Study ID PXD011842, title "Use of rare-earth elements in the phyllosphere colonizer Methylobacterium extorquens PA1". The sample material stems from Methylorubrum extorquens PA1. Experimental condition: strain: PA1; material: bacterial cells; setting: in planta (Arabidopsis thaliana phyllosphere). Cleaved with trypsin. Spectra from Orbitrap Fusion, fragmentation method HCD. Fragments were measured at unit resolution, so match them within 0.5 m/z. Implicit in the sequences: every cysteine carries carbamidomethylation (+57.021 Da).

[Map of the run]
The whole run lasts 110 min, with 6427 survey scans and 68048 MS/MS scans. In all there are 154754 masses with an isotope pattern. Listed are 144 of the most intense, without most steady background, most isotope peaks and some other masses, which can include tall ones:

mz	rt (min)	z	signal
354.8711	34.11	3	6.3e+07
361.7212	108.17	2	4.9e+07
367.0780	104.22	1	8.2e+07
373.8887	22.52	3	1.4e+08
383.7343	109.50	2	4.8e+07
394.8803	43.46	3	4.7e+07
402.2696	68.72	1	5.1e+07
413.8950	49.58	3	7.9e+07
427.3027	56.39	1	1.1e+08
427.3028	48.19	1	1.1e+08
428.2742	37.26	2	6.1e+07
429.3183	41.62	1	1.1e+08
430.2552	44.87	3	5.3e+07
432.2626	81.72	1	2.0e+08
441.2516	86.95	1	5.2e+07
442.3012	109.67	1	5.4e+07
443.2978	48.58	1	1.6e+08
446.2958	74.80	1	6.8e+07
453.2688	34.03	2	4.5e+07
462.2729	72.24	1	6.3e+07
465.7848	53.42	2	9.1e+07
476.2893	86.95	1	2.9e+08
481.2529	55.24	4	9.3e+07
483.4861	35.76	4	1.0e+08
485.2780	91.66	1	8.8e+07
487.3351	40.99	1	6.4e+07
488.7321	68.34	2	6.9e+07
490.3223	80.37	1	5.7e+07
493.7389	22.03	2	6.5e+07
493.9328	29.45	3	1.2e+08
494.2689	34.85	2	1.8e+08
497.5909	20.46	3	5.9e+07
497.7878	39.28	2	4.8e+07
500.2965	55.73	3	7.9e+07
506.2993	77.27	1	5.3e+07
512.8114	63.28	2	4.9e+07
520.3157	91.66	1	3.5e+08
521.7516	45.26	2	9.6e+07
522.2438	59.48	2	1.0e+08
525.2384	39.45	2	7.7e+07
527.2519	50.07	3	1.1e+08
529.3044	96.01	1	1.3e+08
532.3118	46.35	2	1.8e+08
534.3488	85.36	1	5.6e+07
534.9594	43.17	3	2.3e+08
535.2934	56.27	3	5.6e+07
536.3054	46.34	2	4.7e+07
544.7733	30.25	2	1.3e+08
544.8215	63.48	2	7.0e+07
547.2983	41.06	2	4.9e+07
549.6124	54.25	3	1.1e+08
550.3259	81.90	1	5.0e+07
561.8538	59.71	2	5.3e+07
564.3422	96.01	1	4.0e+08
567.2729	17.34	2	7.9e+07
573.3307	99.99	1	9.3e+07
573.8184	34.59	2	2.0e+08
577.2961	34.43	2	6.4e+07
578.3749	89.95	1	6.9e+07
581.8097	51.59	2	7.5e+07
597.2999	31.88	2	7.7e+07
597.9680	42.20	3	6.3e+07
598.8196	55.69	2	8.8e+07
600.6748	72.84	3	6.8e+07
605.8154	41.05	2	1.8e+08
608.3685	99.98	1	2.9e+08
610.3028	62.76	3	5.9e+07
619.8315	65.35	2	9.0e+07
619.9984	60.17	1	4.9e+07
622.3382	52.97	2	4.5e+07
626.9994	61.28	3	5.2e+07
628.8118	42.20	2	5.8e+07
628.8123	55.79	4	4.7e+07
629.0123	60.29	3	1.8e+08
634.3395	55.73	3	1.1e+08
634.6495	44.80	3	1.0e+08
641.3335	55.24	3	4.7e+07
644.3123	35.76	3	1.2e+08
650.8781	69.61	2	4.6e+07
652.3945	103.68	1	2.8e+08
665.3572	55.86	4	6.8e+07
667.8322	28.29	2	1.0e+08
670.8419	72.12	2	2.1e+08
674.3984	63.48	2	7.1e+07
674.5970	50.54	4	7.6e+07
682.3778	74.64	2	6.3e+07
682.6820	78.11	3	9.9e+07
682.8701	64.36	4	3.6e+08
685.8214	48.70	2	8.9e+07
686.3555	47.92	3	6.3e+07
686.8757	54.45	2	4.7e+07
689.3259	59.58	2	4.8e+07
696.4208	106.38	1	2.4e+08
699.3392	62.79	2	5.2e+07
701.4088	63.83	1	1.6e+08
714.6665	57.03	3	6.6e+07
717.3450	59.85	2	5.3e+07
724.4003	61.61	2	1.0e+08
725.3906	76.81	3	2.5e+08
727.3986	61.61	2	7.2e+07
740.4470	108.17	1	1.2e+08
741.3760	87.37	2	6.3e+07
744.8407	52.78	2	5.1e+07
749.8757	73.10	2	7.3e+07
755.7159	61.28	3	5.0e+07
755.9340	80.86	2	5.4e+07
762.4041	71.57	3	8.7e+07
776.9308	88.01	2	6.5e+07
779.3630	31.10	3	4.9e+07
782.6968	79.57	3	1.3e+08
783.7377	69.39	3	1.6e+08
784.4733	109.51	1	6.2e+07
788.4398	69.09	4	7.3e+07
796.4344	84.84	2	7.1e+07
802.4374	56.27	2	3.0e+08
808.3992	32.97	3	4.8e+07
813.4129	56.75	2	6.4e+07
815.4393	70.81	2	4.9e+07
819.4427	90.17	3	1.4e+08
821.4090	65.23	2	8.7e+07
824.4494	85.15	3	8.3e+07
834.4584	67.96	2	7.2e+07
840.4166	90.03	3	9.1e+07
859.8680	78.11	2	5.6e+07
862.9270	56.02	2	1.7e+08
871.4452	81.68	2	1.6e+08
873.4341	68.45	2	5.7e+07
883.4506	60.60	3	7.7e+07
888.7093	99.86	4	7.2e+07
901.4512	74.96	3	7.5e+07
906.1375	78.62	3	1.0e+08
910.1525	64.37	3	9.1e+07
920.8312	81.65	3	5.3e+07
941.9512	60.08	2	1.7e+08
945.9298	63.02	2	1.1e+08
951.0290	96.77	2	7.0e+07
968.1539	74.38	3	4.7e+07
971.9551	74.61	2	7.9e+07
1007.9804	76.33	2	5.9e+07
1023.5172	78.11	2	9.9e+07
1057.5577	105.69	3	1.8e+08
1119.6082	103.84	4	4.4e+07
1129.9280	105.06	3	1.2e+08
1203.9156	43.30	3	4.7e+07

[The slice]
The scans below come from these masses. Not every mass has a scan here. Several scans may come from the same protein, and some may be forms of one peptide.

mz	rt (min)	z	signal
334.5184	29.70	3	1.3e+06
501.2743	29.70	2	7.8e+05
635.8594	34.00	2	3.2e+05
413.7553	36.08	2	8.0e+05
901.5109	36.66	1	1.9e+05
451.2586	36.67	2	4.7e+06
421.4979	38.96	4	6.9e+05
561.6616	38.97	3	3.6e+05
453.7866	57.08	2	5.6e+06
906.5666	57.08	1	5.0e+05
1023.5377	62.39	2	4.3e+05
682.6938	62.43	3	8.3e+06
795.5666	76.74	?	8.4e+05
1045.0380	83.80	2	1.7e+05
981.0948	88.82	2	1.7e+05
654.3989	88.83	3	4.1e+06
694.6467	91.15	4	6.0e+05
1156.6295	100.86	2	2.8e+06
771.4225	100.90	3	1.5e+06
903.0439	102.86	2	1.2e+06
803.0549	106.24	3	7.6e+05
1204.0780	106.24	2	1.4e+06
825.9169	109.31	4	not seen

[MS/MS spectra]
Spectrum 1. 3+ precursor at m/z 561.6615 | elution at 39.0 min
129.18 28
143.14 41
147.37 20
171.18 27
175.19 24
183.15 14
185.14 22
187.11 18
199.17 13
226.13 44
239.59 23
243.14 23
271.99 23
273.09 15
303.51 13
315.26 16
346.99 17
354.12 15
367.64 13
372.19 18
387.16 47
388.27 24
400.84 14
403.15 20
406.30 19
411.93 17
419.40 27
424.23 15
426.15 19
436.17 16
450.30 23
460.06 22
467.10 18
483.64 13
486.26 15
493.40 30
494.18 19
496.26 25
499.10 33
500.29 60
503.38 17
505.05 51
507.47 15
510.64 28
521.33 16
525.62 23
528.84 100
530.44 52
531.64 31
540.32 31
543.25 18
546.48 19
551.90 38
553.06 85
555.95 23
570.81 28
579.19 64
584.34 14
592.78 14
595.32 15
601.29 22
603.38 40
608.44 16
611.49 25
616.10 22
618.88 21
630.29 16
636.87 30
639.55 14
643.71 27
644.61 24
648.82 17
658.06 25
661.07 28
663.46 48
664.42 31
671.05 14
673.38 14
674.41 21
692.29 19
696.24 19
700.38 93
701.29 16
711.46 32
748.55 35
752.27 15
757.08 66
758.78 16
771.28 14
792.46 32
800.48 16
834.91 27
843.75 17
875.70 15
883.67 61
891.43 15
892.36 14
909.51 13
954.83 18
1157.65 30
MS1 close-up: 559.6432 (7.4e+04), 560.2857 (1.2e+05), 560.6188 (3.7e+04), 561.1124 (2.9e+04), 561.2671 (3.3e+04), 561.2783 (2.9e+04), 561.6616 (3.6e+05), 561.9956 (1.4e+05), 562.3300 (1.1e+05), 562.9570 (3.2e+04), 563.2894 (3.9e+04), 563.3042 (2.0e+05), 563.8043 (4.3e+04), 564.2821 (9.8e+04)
First choice: VALNKGSNVHYLLVR
Posterior probability: 0.99
Peak annotations:
* 175.19 = y(1)
* 387.16 = y(3)
* 500.29 = y(4)
* 663.46 = y(5)
* 800.48 = y(6)
* 450.30 = y(7)++
* 507.47 = y(8)++
* 1157.65 = y(10)
* 579.19 = y(10)++
* 643.71 = y(11)++
* 700.38 = y(12)++
* 757.08 = y(13)++
* 505.05 = y(13)+++
* 792.46 = y(14)++
* 528.84 = y(14)+++
* 171.18 = b(2)
* 883.67 = b(9)
* 648.82 = b(12)++
* 143.14 = a(2)
* 555.95 = parent-H2O+++

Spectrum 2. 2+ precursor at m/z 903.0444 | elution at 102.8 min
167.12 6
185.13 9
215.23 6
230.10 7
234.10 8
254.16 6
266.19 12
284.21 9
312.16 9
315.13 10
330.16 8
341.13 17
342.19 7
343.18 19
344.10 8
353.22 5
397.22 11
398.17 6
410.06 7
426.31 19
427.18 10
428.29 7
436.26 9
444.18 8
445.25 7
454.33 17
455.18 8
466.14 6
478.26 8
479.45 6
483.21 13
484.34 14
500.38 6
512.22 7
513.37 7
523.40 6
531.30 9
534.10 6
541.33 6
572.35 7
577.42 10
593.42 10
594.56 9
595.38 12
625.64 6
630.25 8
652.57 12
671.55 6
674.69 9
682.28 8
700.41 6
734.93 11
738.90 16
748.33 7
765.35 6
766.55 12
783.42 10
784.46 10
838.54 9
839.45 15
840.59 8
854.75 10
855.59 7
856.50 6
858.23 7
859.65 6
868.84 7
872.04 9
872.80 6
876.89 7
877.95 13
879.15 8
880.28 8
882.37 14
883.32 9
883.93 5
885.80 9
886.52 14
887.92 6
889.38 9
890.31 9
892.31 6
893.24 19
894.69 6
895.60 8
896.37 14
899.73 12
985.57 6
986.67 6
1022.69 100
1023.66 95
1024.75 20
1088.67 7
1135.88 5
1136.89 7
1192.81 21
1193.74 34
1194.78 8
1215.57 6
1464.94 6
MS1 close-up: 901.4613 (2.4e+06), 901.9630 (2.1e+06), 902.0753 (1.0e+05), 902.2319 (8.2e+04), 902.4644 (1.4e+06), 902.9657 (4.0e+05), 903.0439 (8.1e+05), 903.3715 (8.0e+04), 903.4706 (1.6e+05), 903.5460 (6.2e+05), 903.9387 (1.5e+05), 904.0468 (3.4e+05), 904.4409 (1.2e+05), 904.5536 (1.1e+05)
First choice: ELSPSVGIPAPILSIALK
Posterior probability: 0.99
Peak annotations:
* 444.18 = y(4)
* 531.30 = y(5)
* 854.75 = y(8)
* 1022.69 = y(10)
* 1135.88 = y(11)
* 1192.81 = y(12)
* 838.54 = y(17)++
* 330.16 = b(3)
* 783.42 = b(8)
* 426.31 = y(4)-H2O
* 513.37 = y(5)-H2O
* 312.16 = b(3)-H2O
* 595.38 = b(6)-H2O
* 765.35 = b(8)-H2O
* 215.23 = a(2)
* 855.59 = y(8) 13C

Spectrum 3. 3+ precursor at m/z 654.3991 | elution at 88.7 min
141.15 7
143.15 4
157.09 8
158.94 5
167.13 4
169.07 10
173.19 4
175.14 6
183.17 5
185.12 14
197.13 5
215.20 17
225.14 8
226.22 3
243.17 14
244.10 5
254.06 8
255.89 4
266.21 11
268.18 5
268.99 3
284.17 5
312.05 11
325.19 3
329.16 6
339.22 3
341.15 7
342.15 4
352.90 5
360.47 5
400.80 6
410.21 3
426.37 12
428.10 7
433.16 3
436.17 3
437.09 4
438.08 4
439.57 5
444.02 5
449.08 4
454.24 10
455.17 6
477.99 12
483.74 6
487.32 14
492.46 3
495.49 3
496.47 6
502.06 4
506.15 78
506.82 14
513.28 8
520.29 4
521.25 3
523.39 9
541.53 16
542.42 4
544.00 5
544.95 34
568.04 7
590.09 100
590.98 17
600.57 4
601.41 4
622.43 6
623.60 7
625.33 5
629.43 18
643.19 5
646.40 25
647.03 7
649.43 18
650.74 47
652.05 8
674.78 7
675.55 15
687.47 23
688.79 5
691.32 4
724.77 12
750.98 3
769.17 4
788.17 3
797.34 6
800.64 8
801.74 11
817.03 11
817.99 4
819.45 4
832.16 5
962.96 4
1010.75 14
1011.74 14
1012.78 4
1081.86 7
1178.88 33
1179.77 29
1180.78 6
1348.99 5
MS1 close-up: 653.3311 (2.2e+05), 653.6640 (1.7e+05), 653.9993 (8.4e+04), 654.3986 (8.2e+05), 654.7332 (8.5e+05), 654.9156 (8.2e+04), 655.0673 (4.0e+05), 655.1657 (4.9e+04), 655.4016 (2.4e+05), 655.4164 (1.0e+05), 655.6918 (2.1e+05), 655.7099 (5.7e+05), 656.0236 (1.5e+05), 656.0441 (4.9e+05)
Compared with scan 2, the neutral mass is about 156.10 Da heavier. Shifted by that mass: scan 2's y(4) to 600.57 (y(5) here), y(5) to 687.47 (y(6) here), y(8) to 1010.75 (y(9) here), y(10) to 1178.88 (y(11) here), y(12) to 1348.99 (y(13) here).
First choice: ELSPSVGIPAPILSIALKR
Posterior probability: 0.99
Peak annotations:
* 175.14 = y(1)
* 487.32 = y(4)
* 600.57 = y(5)
* 687.47 = y(6)
* 800.64 = y(7)
* 1010.75 = y(9)
* 506.15 = y(9)++
* 1081.86 = y(10)
* 541.53 = y(10)++
* 1178.88 = y(11)
* 590.09 = y(11)++
* 646.40 = y(12)++
* 1348.99 = y(13)
* 724.77 = y(14)++
* 544.95 = y(16)+++
* 243.17 = b(2)
* 225.14 = b(2)-H2O
* 215.20 = a(2)
* 1179.77 = y(11) 13C

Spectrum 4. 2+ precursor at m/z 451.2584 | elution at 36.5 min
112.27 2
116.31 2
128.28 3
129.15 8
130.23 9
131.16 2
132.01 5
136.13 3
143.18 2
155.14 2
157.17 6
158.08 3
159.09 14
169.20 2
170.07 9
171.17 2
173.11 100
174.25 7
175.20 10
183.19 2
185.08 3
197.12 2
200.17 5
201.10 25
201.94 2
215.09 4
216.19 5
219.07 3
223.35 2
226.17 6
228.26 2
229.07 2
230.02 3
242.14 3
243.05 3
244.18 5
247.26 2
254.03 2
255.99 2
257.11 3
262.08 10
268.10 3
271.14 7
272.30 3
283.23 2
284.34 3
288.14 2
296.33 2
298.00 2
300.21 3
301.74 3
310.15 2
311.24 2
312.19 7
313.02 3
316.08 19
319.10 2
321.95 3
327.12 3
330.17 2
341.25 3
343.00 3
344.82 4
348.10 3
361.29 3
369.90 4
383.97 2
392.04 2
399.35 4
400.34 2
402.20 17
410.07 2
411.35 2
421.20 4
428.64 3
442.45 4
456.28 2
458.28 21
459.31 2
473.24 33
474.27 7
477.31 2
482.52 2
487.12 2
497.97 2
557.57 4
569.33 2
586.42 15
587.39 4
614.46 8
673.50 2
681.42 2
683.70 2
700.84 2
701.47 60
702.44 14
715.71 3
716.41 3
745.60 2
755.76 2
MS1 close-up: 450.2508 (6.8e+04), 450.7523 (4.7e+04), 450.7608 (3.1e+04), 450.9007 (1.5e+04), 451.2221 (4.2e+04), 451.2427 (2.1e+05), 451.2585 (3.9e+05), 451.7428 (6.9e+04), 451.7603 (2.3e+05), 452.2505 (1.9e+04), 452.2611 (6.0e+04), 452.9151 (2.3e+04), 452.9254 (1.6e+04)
First choice: TVDIAGAVR
Posterior probability: 0.99
Peak annotations:
* 175.20 = y(1)
* 402.20 = y(4)
* 473.24 = y(5)
* 586.42 = y(6)
* 701.47 = y(7)
* 201.10 = b(2)
* 316.08 = b(3)
* 257.11 = y(2)-NH3
* 173.11 = a(2)
* 288.14 = a(3)
* 474.27 = y(5) 13C
* 587.39 = y(6) 13C
* 702.44 = y(7) 13C

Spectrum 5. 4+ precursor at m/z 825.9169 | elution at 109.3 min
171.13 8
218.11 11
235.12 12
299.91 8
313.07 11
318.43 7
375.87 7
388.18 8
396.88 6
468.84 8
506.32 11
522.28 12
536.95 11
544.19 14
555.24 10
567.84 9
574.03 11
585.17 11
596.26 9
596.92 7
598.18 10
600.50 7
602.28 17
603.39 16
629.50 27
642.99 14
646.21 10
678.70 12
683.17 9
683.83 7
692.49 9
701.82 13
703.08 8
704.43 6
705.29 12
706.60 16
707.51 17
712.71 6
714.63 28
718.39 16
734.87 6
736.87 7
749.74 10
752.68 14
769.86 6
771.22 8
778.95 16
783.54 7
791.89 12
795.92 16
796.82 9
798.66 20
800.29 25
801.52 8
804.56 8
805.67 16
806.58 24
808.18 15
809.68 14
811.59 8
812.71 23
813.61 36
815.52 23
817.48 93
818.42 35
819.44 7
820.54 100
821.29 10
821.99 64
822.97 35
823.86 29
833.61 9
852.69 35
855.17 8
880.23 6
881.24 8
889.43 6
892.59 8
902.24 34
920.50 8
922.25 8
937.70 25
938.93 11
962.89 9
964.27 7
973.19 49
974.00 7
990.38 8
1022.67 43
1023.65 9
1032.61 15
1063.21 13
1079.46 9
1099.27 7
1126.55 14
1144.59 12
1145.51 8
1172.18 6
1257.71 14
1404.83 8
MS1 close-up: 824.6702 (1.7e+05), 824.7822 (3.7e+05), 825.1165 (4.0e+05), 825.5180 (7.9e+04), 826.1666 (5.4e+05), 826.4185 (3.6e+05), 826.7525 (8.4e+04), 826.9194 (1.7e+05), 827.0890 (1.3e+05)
First choice: SFAAENGPALDAIVAAVAEVDAWAKDNTDAVAK
Posterior probability: 0.99
Peak annotations:
* 218.11 = y(2)
* 388.18 = y(4)
* 718.39 = y(7)
* 1032.61 = y(10)
* 1404.83 = y(13)
* 703.08 = y(13)++
* 852.69 = y(16)++
* 902.24 = y(17)++
* 937.70 = y(18)++
* 973.19 = y(19)++
* 1022.67 = y(20)++
* 1079.46 = y(21)++
* 1172.18 = y(23)++
* 235.12 = b(2)
* 506.32 = b(5)
* 1144.59 = b(12)
* 1257.71 = b(13)
* 749.74 = b(16)++
* 602.28 = b(6)-H2O
* 1145.51 = b(12) 13C

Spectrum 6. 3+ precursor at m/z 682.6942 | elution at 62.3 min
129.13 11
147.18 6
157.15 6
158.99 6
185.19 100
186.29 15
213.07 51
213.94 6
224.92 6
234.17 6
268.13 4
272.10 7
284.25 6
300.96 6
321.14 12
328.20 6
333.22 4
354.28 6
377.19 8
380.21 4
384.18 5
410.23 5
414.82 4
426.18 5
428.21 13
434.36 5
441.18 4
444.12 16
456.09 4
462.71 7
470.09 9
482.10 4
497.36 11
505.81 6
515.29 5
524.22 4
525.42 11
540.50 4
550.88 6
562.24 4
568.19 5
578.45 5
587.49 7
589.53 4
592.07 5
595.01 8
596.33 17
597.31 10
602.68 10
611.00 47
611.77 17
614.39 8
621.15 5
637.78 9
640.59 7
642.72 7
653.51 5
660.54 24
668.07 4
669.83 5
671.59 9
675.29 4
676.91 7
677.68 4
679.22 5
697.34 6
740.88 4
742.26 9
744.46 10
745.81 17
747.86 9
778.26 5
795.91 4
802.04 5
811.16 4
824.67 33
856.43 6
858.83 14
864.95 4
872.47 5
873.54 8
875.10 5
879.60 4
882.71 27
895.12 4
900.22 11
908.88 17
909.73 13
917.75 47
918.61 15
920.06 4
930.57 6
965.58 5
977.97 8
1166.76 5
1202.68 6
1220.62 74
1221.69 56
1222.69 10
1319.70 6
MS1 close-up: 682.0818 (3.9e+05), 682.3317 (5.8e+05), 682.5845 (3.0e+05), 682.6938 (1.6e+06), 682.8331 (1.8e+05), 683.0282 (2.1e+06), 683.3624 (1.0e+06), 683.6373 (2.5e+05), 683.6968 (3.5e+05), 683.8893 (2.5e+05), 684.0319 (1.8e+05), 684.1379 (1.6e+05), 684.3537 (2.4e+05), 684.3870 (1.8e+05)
First choice: VLADGTGLVPNHQFYLSSK
Posterior probability: 0.99
Peak annotations:
* 147.18 = y(1)
* 234.17 = y(2)
* 321.14 = y(3)
* 434.36 = y(4)
* 744.46 = y(6)
* 872.47 = y(7)
* 562.24 = y(9)++
* 1220.62 = y(10)
* 611.00 = y(10)++
* 1319.70 = y(11)
* 660.54 = y(11)++
* 745.81 = y(13)++
* 497.36 = y(13)+++
* 795.91 = y(14)++
* 824.67 = y(15)++
* 917.75 = y(17)++
* 213.07 = b(2)
* 284.25 = b(3)
* 456.09 = b(5)
* 614.39 = b(7)
* 129.13 = y(1)-H2O
* 596.33 = b(7)-H2O
* 185.19 = a(2)
* 428.21 = a(5)
* 908.88 = y(17)-NH3++ or y(17)-H2O++
* 1221.69 = y(10) 13C

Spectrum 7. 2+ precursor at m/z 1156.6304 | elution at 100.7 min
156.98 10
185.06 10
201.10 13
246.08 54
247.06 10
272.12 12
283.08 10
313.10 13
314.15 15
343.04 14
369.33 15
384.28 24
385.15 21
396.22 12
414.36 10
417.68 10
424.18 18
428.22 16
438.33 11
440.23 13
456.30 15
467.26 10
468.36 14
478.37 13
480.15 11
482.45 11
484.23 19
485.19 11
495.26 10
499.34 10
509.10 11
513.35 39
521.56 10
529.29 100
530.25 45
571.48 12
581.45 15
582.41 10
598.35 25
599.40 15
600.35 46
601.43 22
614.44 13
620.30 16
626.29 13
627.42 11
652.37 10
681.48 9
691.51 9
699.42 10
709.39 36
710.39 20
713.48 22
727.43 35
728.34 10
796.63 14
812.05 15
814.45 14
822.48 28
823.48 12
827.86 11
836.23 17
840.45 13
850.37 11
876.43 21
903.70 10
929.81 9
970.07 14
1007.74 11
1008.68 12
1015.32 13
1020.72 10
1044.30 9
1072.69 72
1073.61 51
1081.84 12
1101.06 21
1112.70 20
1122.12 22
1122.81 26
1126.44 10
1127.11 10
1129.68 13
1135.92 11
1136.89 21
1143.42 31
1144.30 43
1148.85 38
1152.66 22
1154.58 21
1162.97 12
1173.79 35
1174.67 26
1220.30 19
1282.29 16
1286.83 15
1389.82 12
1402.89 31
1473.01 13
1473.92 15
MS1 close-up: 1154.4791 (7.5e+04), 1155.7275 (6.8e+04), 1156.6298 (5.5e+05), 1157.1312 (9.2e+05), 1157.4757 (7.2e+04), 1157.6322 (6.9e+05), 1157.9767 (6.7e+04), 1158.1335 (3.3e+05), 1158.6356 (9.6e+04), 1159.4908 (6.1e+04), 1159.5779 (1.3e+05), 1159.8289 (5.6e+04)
First choice: AIEAAGLTLADITPVYLAPADAR
Posterior probability: 0.99
Peak annotations:
* 246.08 = y(2)
* 529.29 = y(5)
* 600.35 = y(6)
* 713.48 = y(7)
* 876.43 = y(8)
* 1072.69 = y(10)
* 1173.79 = y(11)
* 1286.83 = y(12)
* 185.06 = b(2)
* 314.15 = b(3)
* 456.30 = b(5)
* 513.35 = b(6)
* 626.29 = b(7)
* 727.43 = b(8)
* 840.45 = b(9)
* 438.33 = b(5)-H2O
* 495.26 = b(6)-H2O
* 709.39 = b(8)-H2O
* 822.48 = b(9)-H2O
* 428.22 = a(5)
* 598.35 = a(7)
* 699.42 = a(8)
* 530.25 = y(5) 13C
* 601.43 = y(6) 13C
* 710.39 = b(8)-H2O 13C
* 728.34 = b(8) 13C
* 823.48 = b(9)-H2O 13C
* 1073.61 = y(10) 13C
* 1174.67 = y(11) 13C

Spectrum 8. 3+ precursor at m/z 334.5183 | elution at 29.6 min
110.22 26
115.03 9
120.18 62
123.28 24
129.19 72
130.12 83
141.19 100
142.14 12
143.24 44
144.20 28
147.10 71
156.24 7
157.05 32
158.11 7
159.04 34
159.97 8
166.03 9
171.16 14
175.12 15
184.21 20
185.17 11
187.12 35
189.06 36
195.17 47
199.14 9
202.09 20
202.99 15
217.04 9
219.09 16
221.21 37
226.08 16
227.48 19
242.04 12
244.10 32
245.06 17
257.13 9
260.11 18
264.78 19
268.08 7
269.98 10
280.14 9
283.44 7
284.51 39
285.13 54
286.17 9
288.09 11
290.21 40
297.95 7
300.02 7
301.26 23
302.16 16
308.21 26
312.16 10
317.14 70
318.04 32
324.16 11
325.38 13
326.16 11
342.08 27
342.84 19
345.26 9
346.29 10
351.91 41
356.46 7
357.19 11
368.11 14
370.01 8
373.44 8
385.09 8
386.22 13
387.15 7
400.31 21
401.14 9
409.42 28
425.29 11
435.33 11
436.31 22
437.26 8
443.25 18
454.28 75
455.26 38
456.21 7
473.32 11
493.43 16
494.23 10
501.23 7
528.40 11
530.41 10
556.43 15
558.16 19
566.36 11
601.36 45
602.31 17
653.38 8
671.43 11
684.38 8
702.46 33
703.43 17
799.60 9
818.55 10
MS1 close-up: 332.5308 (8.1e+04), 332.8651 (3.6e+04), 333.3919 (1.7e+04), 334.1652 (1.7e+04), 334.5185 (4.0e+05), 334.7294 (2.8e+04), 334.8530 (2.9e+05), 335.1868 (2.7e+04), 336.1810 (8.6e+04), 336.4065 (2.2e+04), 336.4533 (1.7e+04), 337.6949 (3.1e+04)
First choice: IADTFHGLK
Posterior probability: 0.99
Peak annotations:
* 147.10 = y(1)
* 260.11 = y(2)
* 317.14 = y(3)
* 454.28 = y(4)
* 601.36 = y(5)
* 301.26 = y(5)++
* 702.46 = y(6)
* 351.91 = y(6)++
* 409.42 = y(7)++
* 300.02 = b(3)
* 129.19 = y(1)-H2O
* 157.05 = a(2)
* 110.22 = immonium H
* 120.18 = immonium F
* 602.31 = y(5) 13C
* 703.43 = y(6) 13C

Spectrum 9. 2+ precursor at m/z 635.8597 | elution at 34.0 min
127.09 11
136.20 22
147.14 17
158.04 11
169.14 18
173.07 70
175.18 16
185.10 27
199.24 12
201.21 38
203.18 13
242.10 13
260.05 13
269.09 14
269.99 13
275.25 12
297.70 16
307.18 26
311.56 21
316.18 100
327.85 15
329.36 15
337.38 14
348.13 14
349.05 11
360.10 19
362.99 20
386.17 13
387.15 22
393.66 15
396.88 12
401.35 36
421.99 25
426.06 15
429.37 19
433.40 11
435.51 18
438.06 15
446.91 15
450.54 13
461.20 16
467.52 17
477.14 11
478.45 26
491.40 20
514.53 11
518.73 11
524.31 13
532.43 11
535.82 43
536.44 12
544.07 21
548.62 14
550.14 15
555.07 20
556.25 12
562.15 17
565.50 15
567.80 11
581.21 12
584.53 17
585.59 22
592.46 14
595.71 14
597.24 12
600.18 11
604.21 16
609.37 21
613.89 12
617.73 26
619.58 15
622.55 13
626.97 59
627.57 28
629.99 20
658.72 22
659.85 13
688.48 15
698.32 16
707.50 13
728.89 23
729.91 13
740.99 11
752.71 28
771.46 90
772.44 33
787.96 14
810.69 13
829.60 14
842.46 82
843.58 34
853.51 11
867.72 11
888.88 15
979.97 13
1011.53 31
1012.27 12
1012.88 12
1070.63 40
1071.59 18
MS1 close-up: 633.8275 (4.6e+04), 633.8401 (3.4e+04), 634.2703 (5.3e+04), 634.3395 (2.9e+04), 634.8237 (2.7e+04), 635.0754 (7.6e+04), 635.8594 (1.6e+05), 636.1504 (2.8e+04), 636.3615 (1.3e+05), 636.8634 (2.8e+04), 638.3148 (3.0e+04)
Compared with scan 4, the neutral mass is about 369.20 Da heavier. The peaks in common include scan 4's b(2) and b(3). Moved by the same mass: scan 4's y(4) to 771.46 (y(8) here), y(5) to 842.46 (y(9) here), y(7) to 1070.63 (y(11) here).
First choice: TVDIAGAVRKPGS
Posterior probability: 0.99
Peak annotations:
* 260.05 = y(3)
* 771.46 = y(8)
* 842.46 = y(9)
* 478.45 = y(10)++
* 1070.63 = y(11)
* 535.82 = y(11)++
* 201.21 = b(2)
* 316.18 = b(3)
* 429.37 = b(4)
* 1011.53 = b(10)
* 242.10 = y(3)-H2O
* 173.07 = a(2)
* 626.97 = parent-H2O++
* 772.44 = y(8) 13C
* 843.58 = y(9) 13C
* 1071.59 = y(11) 13C

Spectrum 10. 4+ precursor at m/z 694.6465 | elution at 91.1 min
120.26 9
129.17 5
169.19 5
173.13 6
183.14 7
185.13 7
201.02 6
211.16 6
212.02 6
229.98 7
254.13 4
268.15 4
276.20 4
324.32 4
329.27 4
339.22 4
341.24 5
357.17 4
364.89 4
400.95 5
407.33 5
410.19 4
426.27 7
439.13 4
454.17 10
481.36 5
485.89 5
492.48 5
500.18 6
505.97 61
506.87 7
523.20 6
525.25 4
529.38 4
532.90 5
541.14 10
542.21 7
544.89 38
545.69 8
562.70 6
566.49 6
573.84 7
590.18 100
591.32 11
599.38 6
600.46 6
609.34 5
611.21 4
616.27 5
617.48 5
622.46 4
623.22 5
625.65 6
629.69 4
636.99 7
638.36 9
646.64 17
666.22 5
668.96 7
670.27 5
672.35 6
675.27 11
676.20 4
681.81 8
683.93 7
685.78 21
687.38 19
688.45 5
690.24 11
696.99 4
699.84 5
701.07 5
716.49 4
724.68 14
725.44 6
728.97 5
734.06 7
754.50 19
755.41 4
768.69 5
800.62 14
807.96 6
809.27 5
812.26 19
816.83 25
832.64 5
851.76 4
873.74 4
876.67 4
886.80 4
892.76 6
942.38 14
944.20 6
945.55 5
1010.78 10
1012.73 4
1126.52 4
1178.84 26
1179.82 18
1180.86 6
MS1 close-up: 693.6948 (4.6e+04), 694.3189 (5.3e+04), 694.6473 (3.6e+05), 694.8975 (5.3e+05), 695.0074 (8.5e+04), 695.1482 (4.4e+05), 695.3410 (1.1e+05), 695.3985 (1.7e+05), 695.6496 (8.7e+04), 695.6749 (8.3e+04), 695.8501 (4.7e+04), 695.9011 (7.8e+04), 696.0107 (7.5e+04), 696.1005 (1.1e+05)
Against scan 3, the neutral mass is about 814.38 Da heavier. Shared peaks include scan 3's y(7), y(9), y(9)++, y(11), y(11)++, y(12)++, y(14)++ and y(16)+++.
First choice: DNTDAVAKELSPSVGIPAPILSIALKR
Posterior probability: 0.99
Peak annotations:
* 600.46 = y(5)
* 800.62 = y(7)
* 1010.78 = y(9)
* 505.97 = y(9)++
* 1178.84 = y(11)
* 590.18 = y(11)++
* 646.64 = y(12)++
* 675.27 = y(13)++
* 724.68 = y(14)++
* 816.83 = y(16)++
* 544.89 = y(16)+++
* 616.27 = b(6)
* 687.38 = b(7)
* 690.24 = parent-H2O++++
* 688.45 = b(7) 13C
* 1179.82 = y(11) 13C

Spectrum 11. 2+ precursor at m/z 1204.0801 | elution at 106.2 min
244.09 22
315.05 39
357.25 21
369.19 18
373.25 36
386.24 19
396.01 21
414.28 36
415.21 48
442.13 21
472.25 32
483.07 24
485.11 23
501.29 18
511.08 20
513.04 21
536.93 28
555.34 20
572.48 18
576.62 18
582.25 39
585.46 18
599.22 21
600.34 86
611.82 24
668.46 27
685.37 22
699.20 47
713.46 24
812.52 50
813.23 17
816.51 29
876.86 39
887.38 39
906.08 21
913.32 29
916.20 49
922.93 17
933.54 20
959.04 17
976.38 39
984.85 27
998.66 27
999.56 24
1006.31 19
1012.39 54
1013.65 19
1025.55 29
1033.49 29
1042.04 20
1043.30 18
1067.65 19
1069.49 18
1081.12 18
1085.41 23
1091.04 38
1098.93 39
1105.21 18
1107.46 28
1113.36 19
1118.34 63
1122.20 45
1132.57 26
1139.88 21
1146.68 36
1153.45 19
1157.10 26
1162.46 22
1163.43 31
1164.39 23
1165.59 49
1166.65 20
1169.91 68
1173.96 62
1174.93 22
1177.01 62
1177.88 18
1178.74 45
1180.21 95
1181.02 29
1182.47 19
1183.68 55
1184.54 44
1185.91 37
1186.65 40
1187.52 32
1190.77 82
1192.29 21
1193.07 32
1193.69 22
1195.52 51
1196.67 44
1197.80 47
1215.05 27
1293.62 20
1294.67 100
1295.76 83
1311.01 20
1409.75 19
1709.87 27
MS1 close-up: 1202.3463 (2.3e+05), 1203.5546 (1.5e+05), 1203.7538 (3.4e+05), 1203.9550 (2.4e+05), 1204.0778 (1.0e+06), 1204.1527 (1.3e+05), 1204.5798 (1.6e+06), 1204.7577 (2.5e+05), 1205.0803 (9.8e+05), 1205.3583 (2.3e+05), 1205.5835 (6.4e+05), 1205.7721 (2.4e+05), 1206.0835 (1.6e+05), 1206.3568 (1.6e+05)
First choice: GAVDAWVIWDPYFAAAEAGGNAR
Posterior probability: 0.99
Peak annotations:
* 816.51 = y(9)
* 887.38 = y(10)
* 1197.80 = y(12)
* 1294.67 = y(13)
* 1409.75 = y(14)
* 414.28 = b(5)
* 600.34 = b(6)
* 699.20 = b(7)
* 812.52 = b(8)
* 998.66 = b(9)
* 1113.36 = b(10)
* 582.25 = b(6)-H2O
* 386.24 = a(5)
* 572.48 = a(6)
* 1195.52 = parent-H2O++
* 1295.76 = y(13) 13C

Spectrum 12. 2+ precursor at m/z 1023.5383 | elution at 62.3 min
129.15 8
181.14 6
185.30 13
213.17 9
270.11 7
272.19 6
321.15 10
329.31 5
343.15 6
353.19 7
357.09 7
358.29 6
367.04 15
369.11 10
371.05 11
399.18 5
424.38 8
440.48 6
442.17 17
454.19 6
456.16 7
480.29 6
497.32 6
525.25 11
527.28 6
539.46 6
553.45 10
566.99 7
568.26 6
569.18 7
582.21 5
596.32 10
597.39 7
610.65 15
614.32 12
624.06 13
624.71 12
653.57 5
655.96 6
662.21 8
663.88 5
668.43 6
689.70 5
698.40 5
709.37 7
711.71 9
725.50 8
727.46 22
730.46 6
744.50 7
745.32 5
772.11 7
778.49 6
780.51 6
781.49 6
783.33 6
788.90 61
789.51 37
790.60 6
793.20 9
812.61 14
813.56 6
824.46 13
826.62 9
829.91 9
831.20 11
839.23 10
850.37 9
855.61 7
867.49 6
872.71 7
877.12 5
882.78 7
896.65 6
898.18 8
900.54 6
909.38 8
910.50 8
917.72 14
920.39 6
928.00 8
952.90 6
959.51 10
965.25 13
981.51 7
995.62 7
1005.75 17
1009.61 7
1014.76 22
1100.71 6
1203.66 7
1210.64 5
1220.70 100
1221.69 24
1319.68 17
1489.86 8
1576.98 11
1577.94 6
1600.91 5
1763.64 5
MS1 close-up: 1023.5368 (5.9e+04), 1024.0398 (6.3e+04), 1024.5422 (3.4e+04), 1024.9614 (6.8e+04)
The same neutral mass as scan 6, at another charge and at about the same time. Recurring here: scan 6's b(5), b(7), y(3), y(6), y(10), y(11), y(15)++ and y(17)++.
First choice: VLADGTGLVPNHQFYLSSK
Posterior probability: 0.99
Peak annotations:
* 321.15 = y(3)
* 744.50 = y(6)
* 1220.70 = y(10)
* 1319.68 = y(11)
* 1489.86 = y(13)
* 824.46 = y(15)++
* 917.72 = y(17)++
* 213.17 = b(2)
* 399.18 = b(4)
* 456.16 = b(5)
* 614.32 = b(7)
* 727.46 = b(8)
* 826.62 = b(9)
* 129.15 = y(1)-H2O
* 553.45 = y(9)-H2O++
* 1203.66 = y(10)-NH3
* 965.25 = y(18)-H2O++
* 539.46 = b(6)-H2O
* 596.32 = b(7)-H2O
* 709.37 = b(8)-H2O
* 185.30 = a(2)
* 1014.76 = parent-H2O++
* 1221.69 = y(10) 13C

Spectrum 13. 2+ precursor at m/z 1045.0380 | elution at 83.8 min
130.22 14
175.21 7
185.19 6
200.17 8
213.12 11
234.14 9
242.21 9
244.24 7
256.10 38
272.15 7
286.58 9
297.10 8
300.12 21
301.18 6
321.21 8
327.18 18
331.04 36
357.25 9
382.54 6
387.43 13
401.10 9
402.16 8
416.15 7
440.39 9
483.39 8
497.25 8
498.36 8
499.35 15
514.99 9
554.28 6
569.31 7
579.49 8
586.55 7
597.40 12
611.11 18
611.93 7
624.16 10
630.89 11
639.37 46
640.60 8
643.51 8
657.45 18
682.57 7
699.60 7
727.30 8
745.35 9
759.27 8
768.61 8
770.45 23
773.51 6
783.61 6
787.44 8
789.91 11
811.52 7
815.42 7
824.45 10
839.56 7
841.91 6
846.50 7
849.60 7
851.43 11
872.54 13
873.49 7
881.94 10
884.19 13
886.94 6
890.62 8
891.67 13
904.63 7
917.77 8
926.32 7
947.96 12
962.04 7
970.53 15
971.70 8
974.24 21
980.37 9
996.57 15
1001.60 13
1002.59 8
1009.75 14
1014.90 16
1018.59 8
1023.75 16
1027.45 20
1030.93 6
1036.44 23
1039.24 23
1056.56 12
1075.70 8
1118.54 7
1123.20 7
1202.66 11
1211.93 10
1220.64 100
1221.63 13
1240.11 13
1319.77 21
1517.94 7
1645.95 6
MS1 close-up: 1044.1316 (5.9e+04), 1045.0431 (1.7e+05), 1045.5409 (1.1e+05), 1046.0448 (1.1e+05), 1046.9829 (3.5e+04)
Against scan 12, this peptide measures about 43.00 Da heavier. The peaks in common include that scan's y(3), y(10), y(11), y(15)++ and y(17)++. Moved by the same mass: that scan's b(2) to 256.10, b(5) to 499.35, b(7) to 657.45, b(8) to 770.45.
First choice: (carb)-VLADGTGLVPNHQFYLSSK
Posterior probability: 0.90
Peak annotations:
* 234.14 = y(2)
* 321.21 = y(3)
* 597.40 = y(5)
* 872.54 = y(7)
* 1220.64 = y(10)
* 611.11 = y(10)++
* 1319.77 = y(11)
* 824.45 = y(15)++
* 881.94 = y(16)++
* 917.77 = y(17)++
* 974.24 = y(18)++
* 256.10 = b(2)
* 327.18 = b(3)
* 499.35 = b(5)
* 657.45 = b(7)
* 770.45 = b(8)
* 130.22 = y(1)-NH3
* 579.49 = y(5)-H2O
* 1202.66 = y(10)-H2O
* 639.37 = b(7)-H2O
* 1036.44 = parent-H2O++
* 873.49 = y(7) 13C
* 1221.63 = y(10) 13C

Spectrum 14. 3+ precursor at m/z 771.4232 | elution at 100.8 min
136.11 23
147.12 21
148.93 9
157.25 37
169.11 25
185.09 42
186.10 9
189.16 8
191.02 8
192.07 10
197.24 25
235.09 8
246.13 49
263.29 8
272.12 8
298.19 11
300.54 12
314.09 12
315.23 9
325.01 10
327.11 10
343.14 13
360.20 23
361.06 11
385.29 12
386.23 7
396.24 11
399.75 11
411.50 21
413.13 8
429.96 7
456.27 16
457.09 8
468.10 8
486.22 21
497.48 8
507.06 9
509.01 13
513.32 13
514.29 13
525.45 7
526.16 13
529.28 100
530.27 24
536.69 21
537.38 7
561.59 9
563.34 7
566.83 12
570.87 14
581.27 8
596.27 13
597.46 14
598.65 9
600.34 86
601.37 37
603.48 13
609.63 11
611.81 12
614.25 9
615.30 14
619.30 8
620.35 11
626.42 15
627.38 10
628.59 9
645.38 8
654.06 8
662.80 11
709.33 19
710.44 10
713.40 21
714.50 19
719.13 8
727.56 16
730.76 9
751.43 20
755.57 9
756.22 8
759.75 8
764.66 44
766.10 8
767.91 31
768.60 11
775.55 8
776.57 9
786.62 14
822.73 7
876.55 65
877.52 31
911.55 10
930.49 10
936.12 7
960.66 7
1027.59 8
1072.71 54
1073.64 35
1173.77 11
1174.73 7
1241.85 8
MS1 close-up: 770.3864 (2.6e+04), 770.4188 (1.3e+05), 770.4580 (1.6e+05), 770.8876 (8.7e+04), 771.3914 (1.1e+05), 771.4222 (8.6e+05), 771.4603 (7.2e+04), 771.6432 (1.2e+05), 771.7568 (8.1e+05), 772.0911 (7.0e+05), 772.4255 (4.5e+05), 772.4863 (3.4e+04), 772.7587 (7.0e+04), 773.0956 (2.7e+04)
The same neutral mass as scan 7, at another charge and at about the same time. Shared peaks include that scan's b(7), y(2), y(5), y(6), y(7), y(8), y(10) and y(11).
First choice: AIEAAGLTLADITPVYLAPADAR
Posterior probability: 0.99
Peak annotations:
* 246.13 = y(2)
* 529.28 = y(5)
* 600.34 = y(6)
* 713.40 = y(7)
* 876.55 = y(8)
* 1072.71 = y(10)
* 1173.77 = y(11)
* 185.09 = b(2)
* 314.09 = b(3)
* 385.29 = b(4)
* 456.27 = b(5)
* 513.32 = b(6)
* 626.42 = b(7)
* 911.55 = b(10)
* 719.13 = b(15)++
* 343.14 = y(3)-H2O
* 611.81 = b(13)-H2O++
* 157.25 = a(2) or y(1)-H2O
* 136.11 = immonium Y
* 530.27 = y(5) 13C
* 601.37 = y(6) 13C
* 877.52 = y(8) 13C
* 1073.64 = y(10) 13C
* 1174.73 = y(11) 13C

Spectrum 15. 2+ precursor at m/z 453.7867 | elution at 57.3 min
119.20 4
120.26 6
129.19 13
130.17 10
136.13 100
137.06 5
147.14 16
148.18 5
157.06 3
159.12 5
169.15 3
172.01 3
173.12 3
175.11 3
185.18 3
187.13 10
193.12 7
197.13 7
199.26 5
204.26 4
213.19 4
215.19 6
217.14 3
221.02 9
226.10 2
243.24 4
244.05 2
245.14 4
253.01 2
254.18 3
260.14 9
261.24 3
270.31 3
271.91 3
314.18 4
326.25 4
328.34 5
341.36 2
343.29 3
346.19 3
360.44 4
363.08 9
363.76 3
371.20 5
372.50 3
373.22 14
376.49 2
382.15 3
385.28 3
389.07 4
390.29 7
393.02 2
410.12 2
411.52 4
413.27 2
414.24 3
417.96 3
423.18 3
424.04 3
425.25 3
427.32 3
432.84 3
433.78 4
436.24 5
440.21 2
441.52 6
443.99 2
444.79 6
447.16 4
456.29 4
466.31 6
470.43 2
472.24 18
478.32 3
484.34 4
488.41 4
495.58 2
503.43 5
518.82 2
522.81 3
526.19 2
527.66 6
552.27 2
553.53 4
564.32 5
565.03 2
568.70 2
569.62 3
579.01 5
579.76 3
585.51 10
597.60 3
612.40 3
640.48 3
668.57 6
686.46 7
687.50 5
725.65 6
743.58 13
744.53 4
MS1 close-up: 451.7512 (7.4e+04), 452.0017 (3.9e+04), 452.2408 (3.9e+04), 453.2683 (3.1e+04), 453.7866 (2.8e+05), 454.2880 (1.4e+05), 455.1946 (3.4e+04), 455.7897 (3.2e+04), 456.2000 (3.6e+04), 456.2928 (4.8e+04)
First choice: YGTLVLLK
Posterior probability: 0.99
Peak annotations:
* 147.14 = y(1)
* 260.14 = y(2)
* 373.22 = y(3)
* 472.24 = y(4)
* 585.51 = y(5)
* 686.46 = y(6)
* 743.58 = y(7)
* 221.02 = b(2)
* 129.19 = y(1)-H2O
* 744.53 = y(7) 13C

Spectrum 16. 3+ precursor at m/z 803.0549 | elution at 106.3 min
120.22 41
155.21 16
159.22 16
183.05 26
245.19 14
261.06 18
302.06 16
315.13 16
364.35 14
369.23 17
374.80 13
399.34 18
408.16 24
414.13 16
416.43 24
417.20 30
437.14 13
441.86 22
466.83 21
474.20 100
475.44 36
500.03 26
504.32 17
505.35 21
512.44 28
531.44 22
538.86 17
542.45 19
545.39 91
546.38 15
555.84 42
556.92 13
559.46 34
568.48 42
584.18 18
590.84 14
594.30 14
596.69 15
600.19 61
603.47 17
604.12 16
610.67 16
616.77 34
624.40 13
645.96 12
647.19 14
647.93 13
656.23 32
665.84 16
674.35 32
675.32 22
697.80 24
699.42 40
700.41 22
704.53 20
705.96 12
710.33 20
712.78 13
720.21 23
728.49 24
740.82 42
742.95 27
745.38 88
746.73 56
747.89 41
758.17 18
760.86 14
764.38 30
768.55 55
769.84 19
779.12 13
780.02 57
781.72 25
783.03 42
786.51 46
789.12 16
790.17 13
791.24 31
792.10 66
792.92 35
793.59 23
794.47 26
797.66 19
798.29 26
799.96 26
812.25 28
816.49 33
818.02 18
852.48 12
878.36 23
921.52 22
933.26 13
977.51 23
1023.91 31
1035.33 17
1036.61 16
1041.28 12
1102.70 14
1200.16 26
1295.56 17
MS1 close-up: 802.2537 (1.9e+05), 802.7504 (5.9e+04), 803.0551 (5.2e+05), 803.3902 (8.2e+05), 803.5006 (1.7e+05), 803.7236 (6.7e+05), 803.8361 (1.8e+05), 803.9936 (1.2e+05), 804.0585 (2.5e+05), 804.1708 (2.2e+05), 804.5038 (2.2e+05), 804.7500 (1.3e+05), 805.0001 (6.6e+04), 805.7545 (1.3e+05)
The same neutral mass as scan 11, at another charge and at about the same time. Shared peaks include that scan's b(5), b(6), b(7), b(8) and y(9).
First choice: GAVDAWVIWDPYFAAAEAGGNAR
Posterior probability: 0.99
Peak annotations:
* 417.20 = y(4)
* 474.20 = y(5)
* 545.39 = y(6)
* 674.35 = y(7)
* 745.38 = y(8)
* 816.49 = y(9)
* 647.93 = y(13)++
* 414.13 = b(5)
* 600.19 = b(6)
* 699.42 = b(7)
* 812.25 = b(8)
* 760.86 = b(13)++
* 794.47 = b(8)-H2O
* 798.29 = y(15)++ or y(9)-H2O
* 120.22 = immonium F
* 159.22 = immonium W
* 546.38 = y(6) 13C
* 700.41 = b(7) 13C

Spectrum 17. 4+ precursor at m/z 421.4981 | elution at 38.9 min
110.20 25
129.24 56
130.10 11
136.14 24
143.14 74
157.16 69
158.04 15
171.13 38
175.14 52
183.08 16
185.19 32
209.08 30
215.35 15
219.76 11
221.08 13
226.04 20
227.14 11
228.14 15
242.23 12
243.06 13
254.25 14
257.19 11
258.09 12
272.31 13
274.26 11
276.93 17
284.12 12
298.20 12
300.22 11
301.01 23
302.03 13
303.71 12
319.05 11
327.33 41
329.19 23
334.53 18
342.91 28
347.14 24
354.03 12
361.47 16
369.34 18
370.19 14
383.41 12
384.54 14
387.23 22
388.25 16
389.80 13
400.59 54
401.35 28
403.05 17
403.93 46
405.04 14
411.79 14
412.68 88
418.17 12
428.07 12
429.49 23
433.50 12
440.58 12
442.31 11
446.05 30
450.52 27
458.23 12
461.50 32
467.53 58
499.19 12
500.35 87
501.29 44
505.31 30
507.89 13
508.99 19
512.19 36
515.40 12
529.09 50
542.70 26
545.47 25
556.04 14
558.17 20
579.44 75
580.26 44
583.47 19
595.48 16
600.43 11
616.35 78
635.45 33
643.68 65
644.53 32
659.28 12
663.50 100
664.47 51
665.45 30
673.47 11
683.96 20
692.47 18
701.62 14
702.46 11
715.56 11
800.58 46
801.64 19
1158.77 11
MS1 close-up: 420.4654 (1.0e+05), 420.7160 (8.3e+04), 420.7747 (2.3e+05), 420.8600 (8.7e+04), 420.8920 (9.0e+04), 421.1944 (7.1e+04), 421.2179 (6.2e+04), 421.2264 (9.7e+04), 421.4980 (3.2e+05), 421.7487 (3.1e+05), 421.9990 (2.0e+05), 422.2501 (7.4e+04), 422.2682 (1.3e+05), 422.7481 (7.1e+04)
The same neutral mass as scan 1, at another charge and at about the same time. Recurring here: scan 1's y(3), y(4), y(5), y(6), y(7)++, y(10)++, y(11)++ and y(13)+++.
First choice: VALNKGSNVHYLLVR
Posterior probability: 0.99
Peak annotations:
* 175.14 = y(1)
* 274.26 = y(2)
* 387.23 = y(3)
* 500.35 = y(4)
* 663.50 = y(5)
* 800.58 = y(6)
* 450.52 = y(7)++
* 579.44 = y(10)++
* 643.68 = y(11)++
* 467.53 = y(12)+++
* 505.31 = y(13)+++
* 171.13 = b(2)
* 284.12 = b(3)
* 442.31 = b(9)++
* 157.16 = y(1)-H2O
* 257.19 = y(2)-NH3
* 143.14 = a(2)
* 583.47 = b(6) or b(11)-H2O++
* 110.20 = immonium H
* 136.14 = immonium Y
* 664.47 = y(5) 13C
* 801.64 = y(6) 13C

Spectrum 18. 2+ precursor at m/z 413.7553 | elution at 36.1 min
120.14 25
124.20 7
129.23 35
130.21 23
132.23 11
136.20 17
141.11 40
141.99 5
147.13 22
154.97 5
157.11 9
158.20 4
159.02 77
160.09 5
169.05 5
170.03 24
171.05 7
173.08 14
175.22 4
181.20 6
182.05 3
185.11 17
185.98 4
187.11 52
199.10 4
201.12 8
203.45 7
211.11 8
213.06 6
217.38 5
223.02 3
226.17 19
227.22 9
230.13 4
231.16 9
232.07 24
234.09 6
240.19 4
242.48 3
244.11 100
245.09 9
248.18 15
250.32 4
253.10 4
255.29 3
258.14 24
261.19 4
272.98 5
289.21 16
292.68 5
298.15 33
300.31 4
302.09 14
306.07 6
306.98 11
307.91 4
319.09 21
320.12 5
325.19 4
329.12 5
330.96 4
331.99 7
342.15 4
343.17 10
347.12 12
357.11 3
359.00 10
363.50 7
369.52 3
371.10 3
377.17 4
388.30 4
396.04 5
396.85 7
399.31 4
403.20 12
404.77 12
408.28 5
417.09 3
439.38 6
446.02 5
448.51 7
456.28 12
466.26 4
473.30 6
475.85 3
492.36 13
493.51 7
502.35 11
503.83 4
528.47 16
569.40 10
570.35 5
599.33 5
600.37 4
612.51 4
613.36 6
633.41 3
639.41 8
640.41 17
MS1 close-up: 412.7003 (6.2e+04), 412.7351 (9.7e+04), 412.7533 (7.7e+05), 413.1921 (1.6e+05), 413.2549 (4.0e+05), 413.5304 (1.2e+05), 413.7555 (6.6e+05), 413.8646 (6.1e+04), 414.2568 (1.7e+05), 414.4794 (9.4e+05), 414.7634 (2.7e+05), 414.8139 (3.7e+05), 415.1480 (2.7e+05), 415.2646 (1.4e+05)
First choice: GEAILVPK
Posterior probability: 0.99
Peak annotations:
* 147.13 = y(1)
* 244.11 = y(2)
* 343.17 = y(3)
* 456.28 = y(4)
* 569.40 = y(5)
* 640.41 = y(6)
* 187.11 = b(2)
* 258.14 = b(3)
* 226.17 = y(2)-H2O
* 325.19 = y(3)-H2O
* 169.05 = b(2)-H2O
* 240.19 = b(3)-H2O
* 466.26 = b(5)-H2O
* 159.02 = a(2)
* 230.13 = a(3)
* 404.77 = parent-H2O++
* 570.35 = y(5) 13C

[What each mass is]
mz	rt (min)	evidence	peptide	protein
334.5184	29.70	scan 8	IADTFHGLK	Putative aliphatic sulfonates-binding protein (B7KX12)
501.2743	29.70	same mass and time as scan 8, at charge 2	IADTFHGLK	Putative aliphatic sulfonates-binding protein (B7KX12)
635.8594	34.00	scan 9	TVDIAGAVRKPGS	Putative aliphatic sulfonates-binding protein (B7KX12)
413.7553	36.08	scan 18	GEAILVPK	Putative aliphatic sulfonates-binding protein (B7KX12)
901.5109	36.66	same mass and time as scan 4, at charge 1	TVDIAGAVR	Putative aliphatic sulfonates-binding protein (B7KX12)
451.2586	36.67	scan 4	TVDIAGAVR	Putative aliphatic sulfonates-binding protein (B7KX12)
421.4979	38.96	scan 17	VALNKGSNVHYLLVR	Putative aliphatic sulfonates-binding protein (B7KX12)
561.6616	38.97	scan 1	VALNKGSNVHYLLVR	Putative aliphatic sulfonates-binding protein (B7KX12)
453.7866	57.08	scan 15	YGTLVLLK	Putative aliphatic sulfonates-binding protein (B7KX12)
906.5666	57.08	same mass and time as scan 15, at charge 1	YGTLVLLK	Putative aliphatic sulfonates-binding protein (B7KX12)
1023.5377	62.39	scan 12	VLADGTGLVPNHQFYLSSK	Putative aliphatic sulfonates-binding protein (B7KX12)
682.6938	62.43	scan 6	VLADGTGLVPNHQFYLSSK	Putative aliphatic sulfonates-binding protein (B7KX12)
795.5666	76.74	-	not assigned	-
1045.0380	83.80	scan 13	(carb)-VLADGTGLVPNHQFYLSSK	Putative aliphatic sulfonates-binding protein (B7KX12)
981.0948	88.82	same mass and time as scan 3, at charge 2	ELSPSVGIPAPILSIALKR	Putative aliphatic sulfonates-binding protein (B7KX12)
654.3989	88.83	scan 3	ELSPSVGIPAPILSIALKR	Putative aliphatic sulfonates-binding protein (B7KX12)
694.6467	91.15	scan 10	DNTDAVAKELSPSVGIPAPILSIALKR	Putative aliphatic sulfonates-binding protein (B7KX12)
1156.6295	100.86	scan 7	AIEAAGLTLADITPVYLAPADAR	Putative aliphatic sulfonates-binding protein (B7KX12)
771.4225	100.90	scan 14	AIEAAGLTLADITPVYLAPADAR	Putative aliphatic sulfonates-binding protein (B7KX12)
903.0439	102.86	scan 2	ELSPSVGIPAPILSIALK	Putative aliphatic sulfonates-binding protein (B7KX12)
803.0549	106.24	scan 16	GAVDAWVIWDPYFAAAEAGGNAR	Putative aliphatic sulfonates-binding protein (B7KX12)
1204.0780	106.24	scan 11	GAVDAWVIWDPYFAAAEAGGNAR	Putative aliphatic sulfonates-binding protein (B7KX12)
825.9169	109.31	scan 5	SFAAENGPALDAIVAAVAEVDAWAKDNTDAVAK	Putative aliphatic sulfonates-binding protein (B7KX12)

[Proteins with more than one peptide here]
- Scans 1, 2, 3, 4, 5, 6, 7, 8, 9, 10, 11, 12, 13, 14, 15, 16, 17 and 18: 13 peptides of Putative aliphatic sulfonates-binding protein (Mchl_3718, B7KX12, Methylorubrum extorquens). These scans cover residues 47-54, 122-129, 144-181, 187-280, 299-307 and 312-324 of its 324 residues.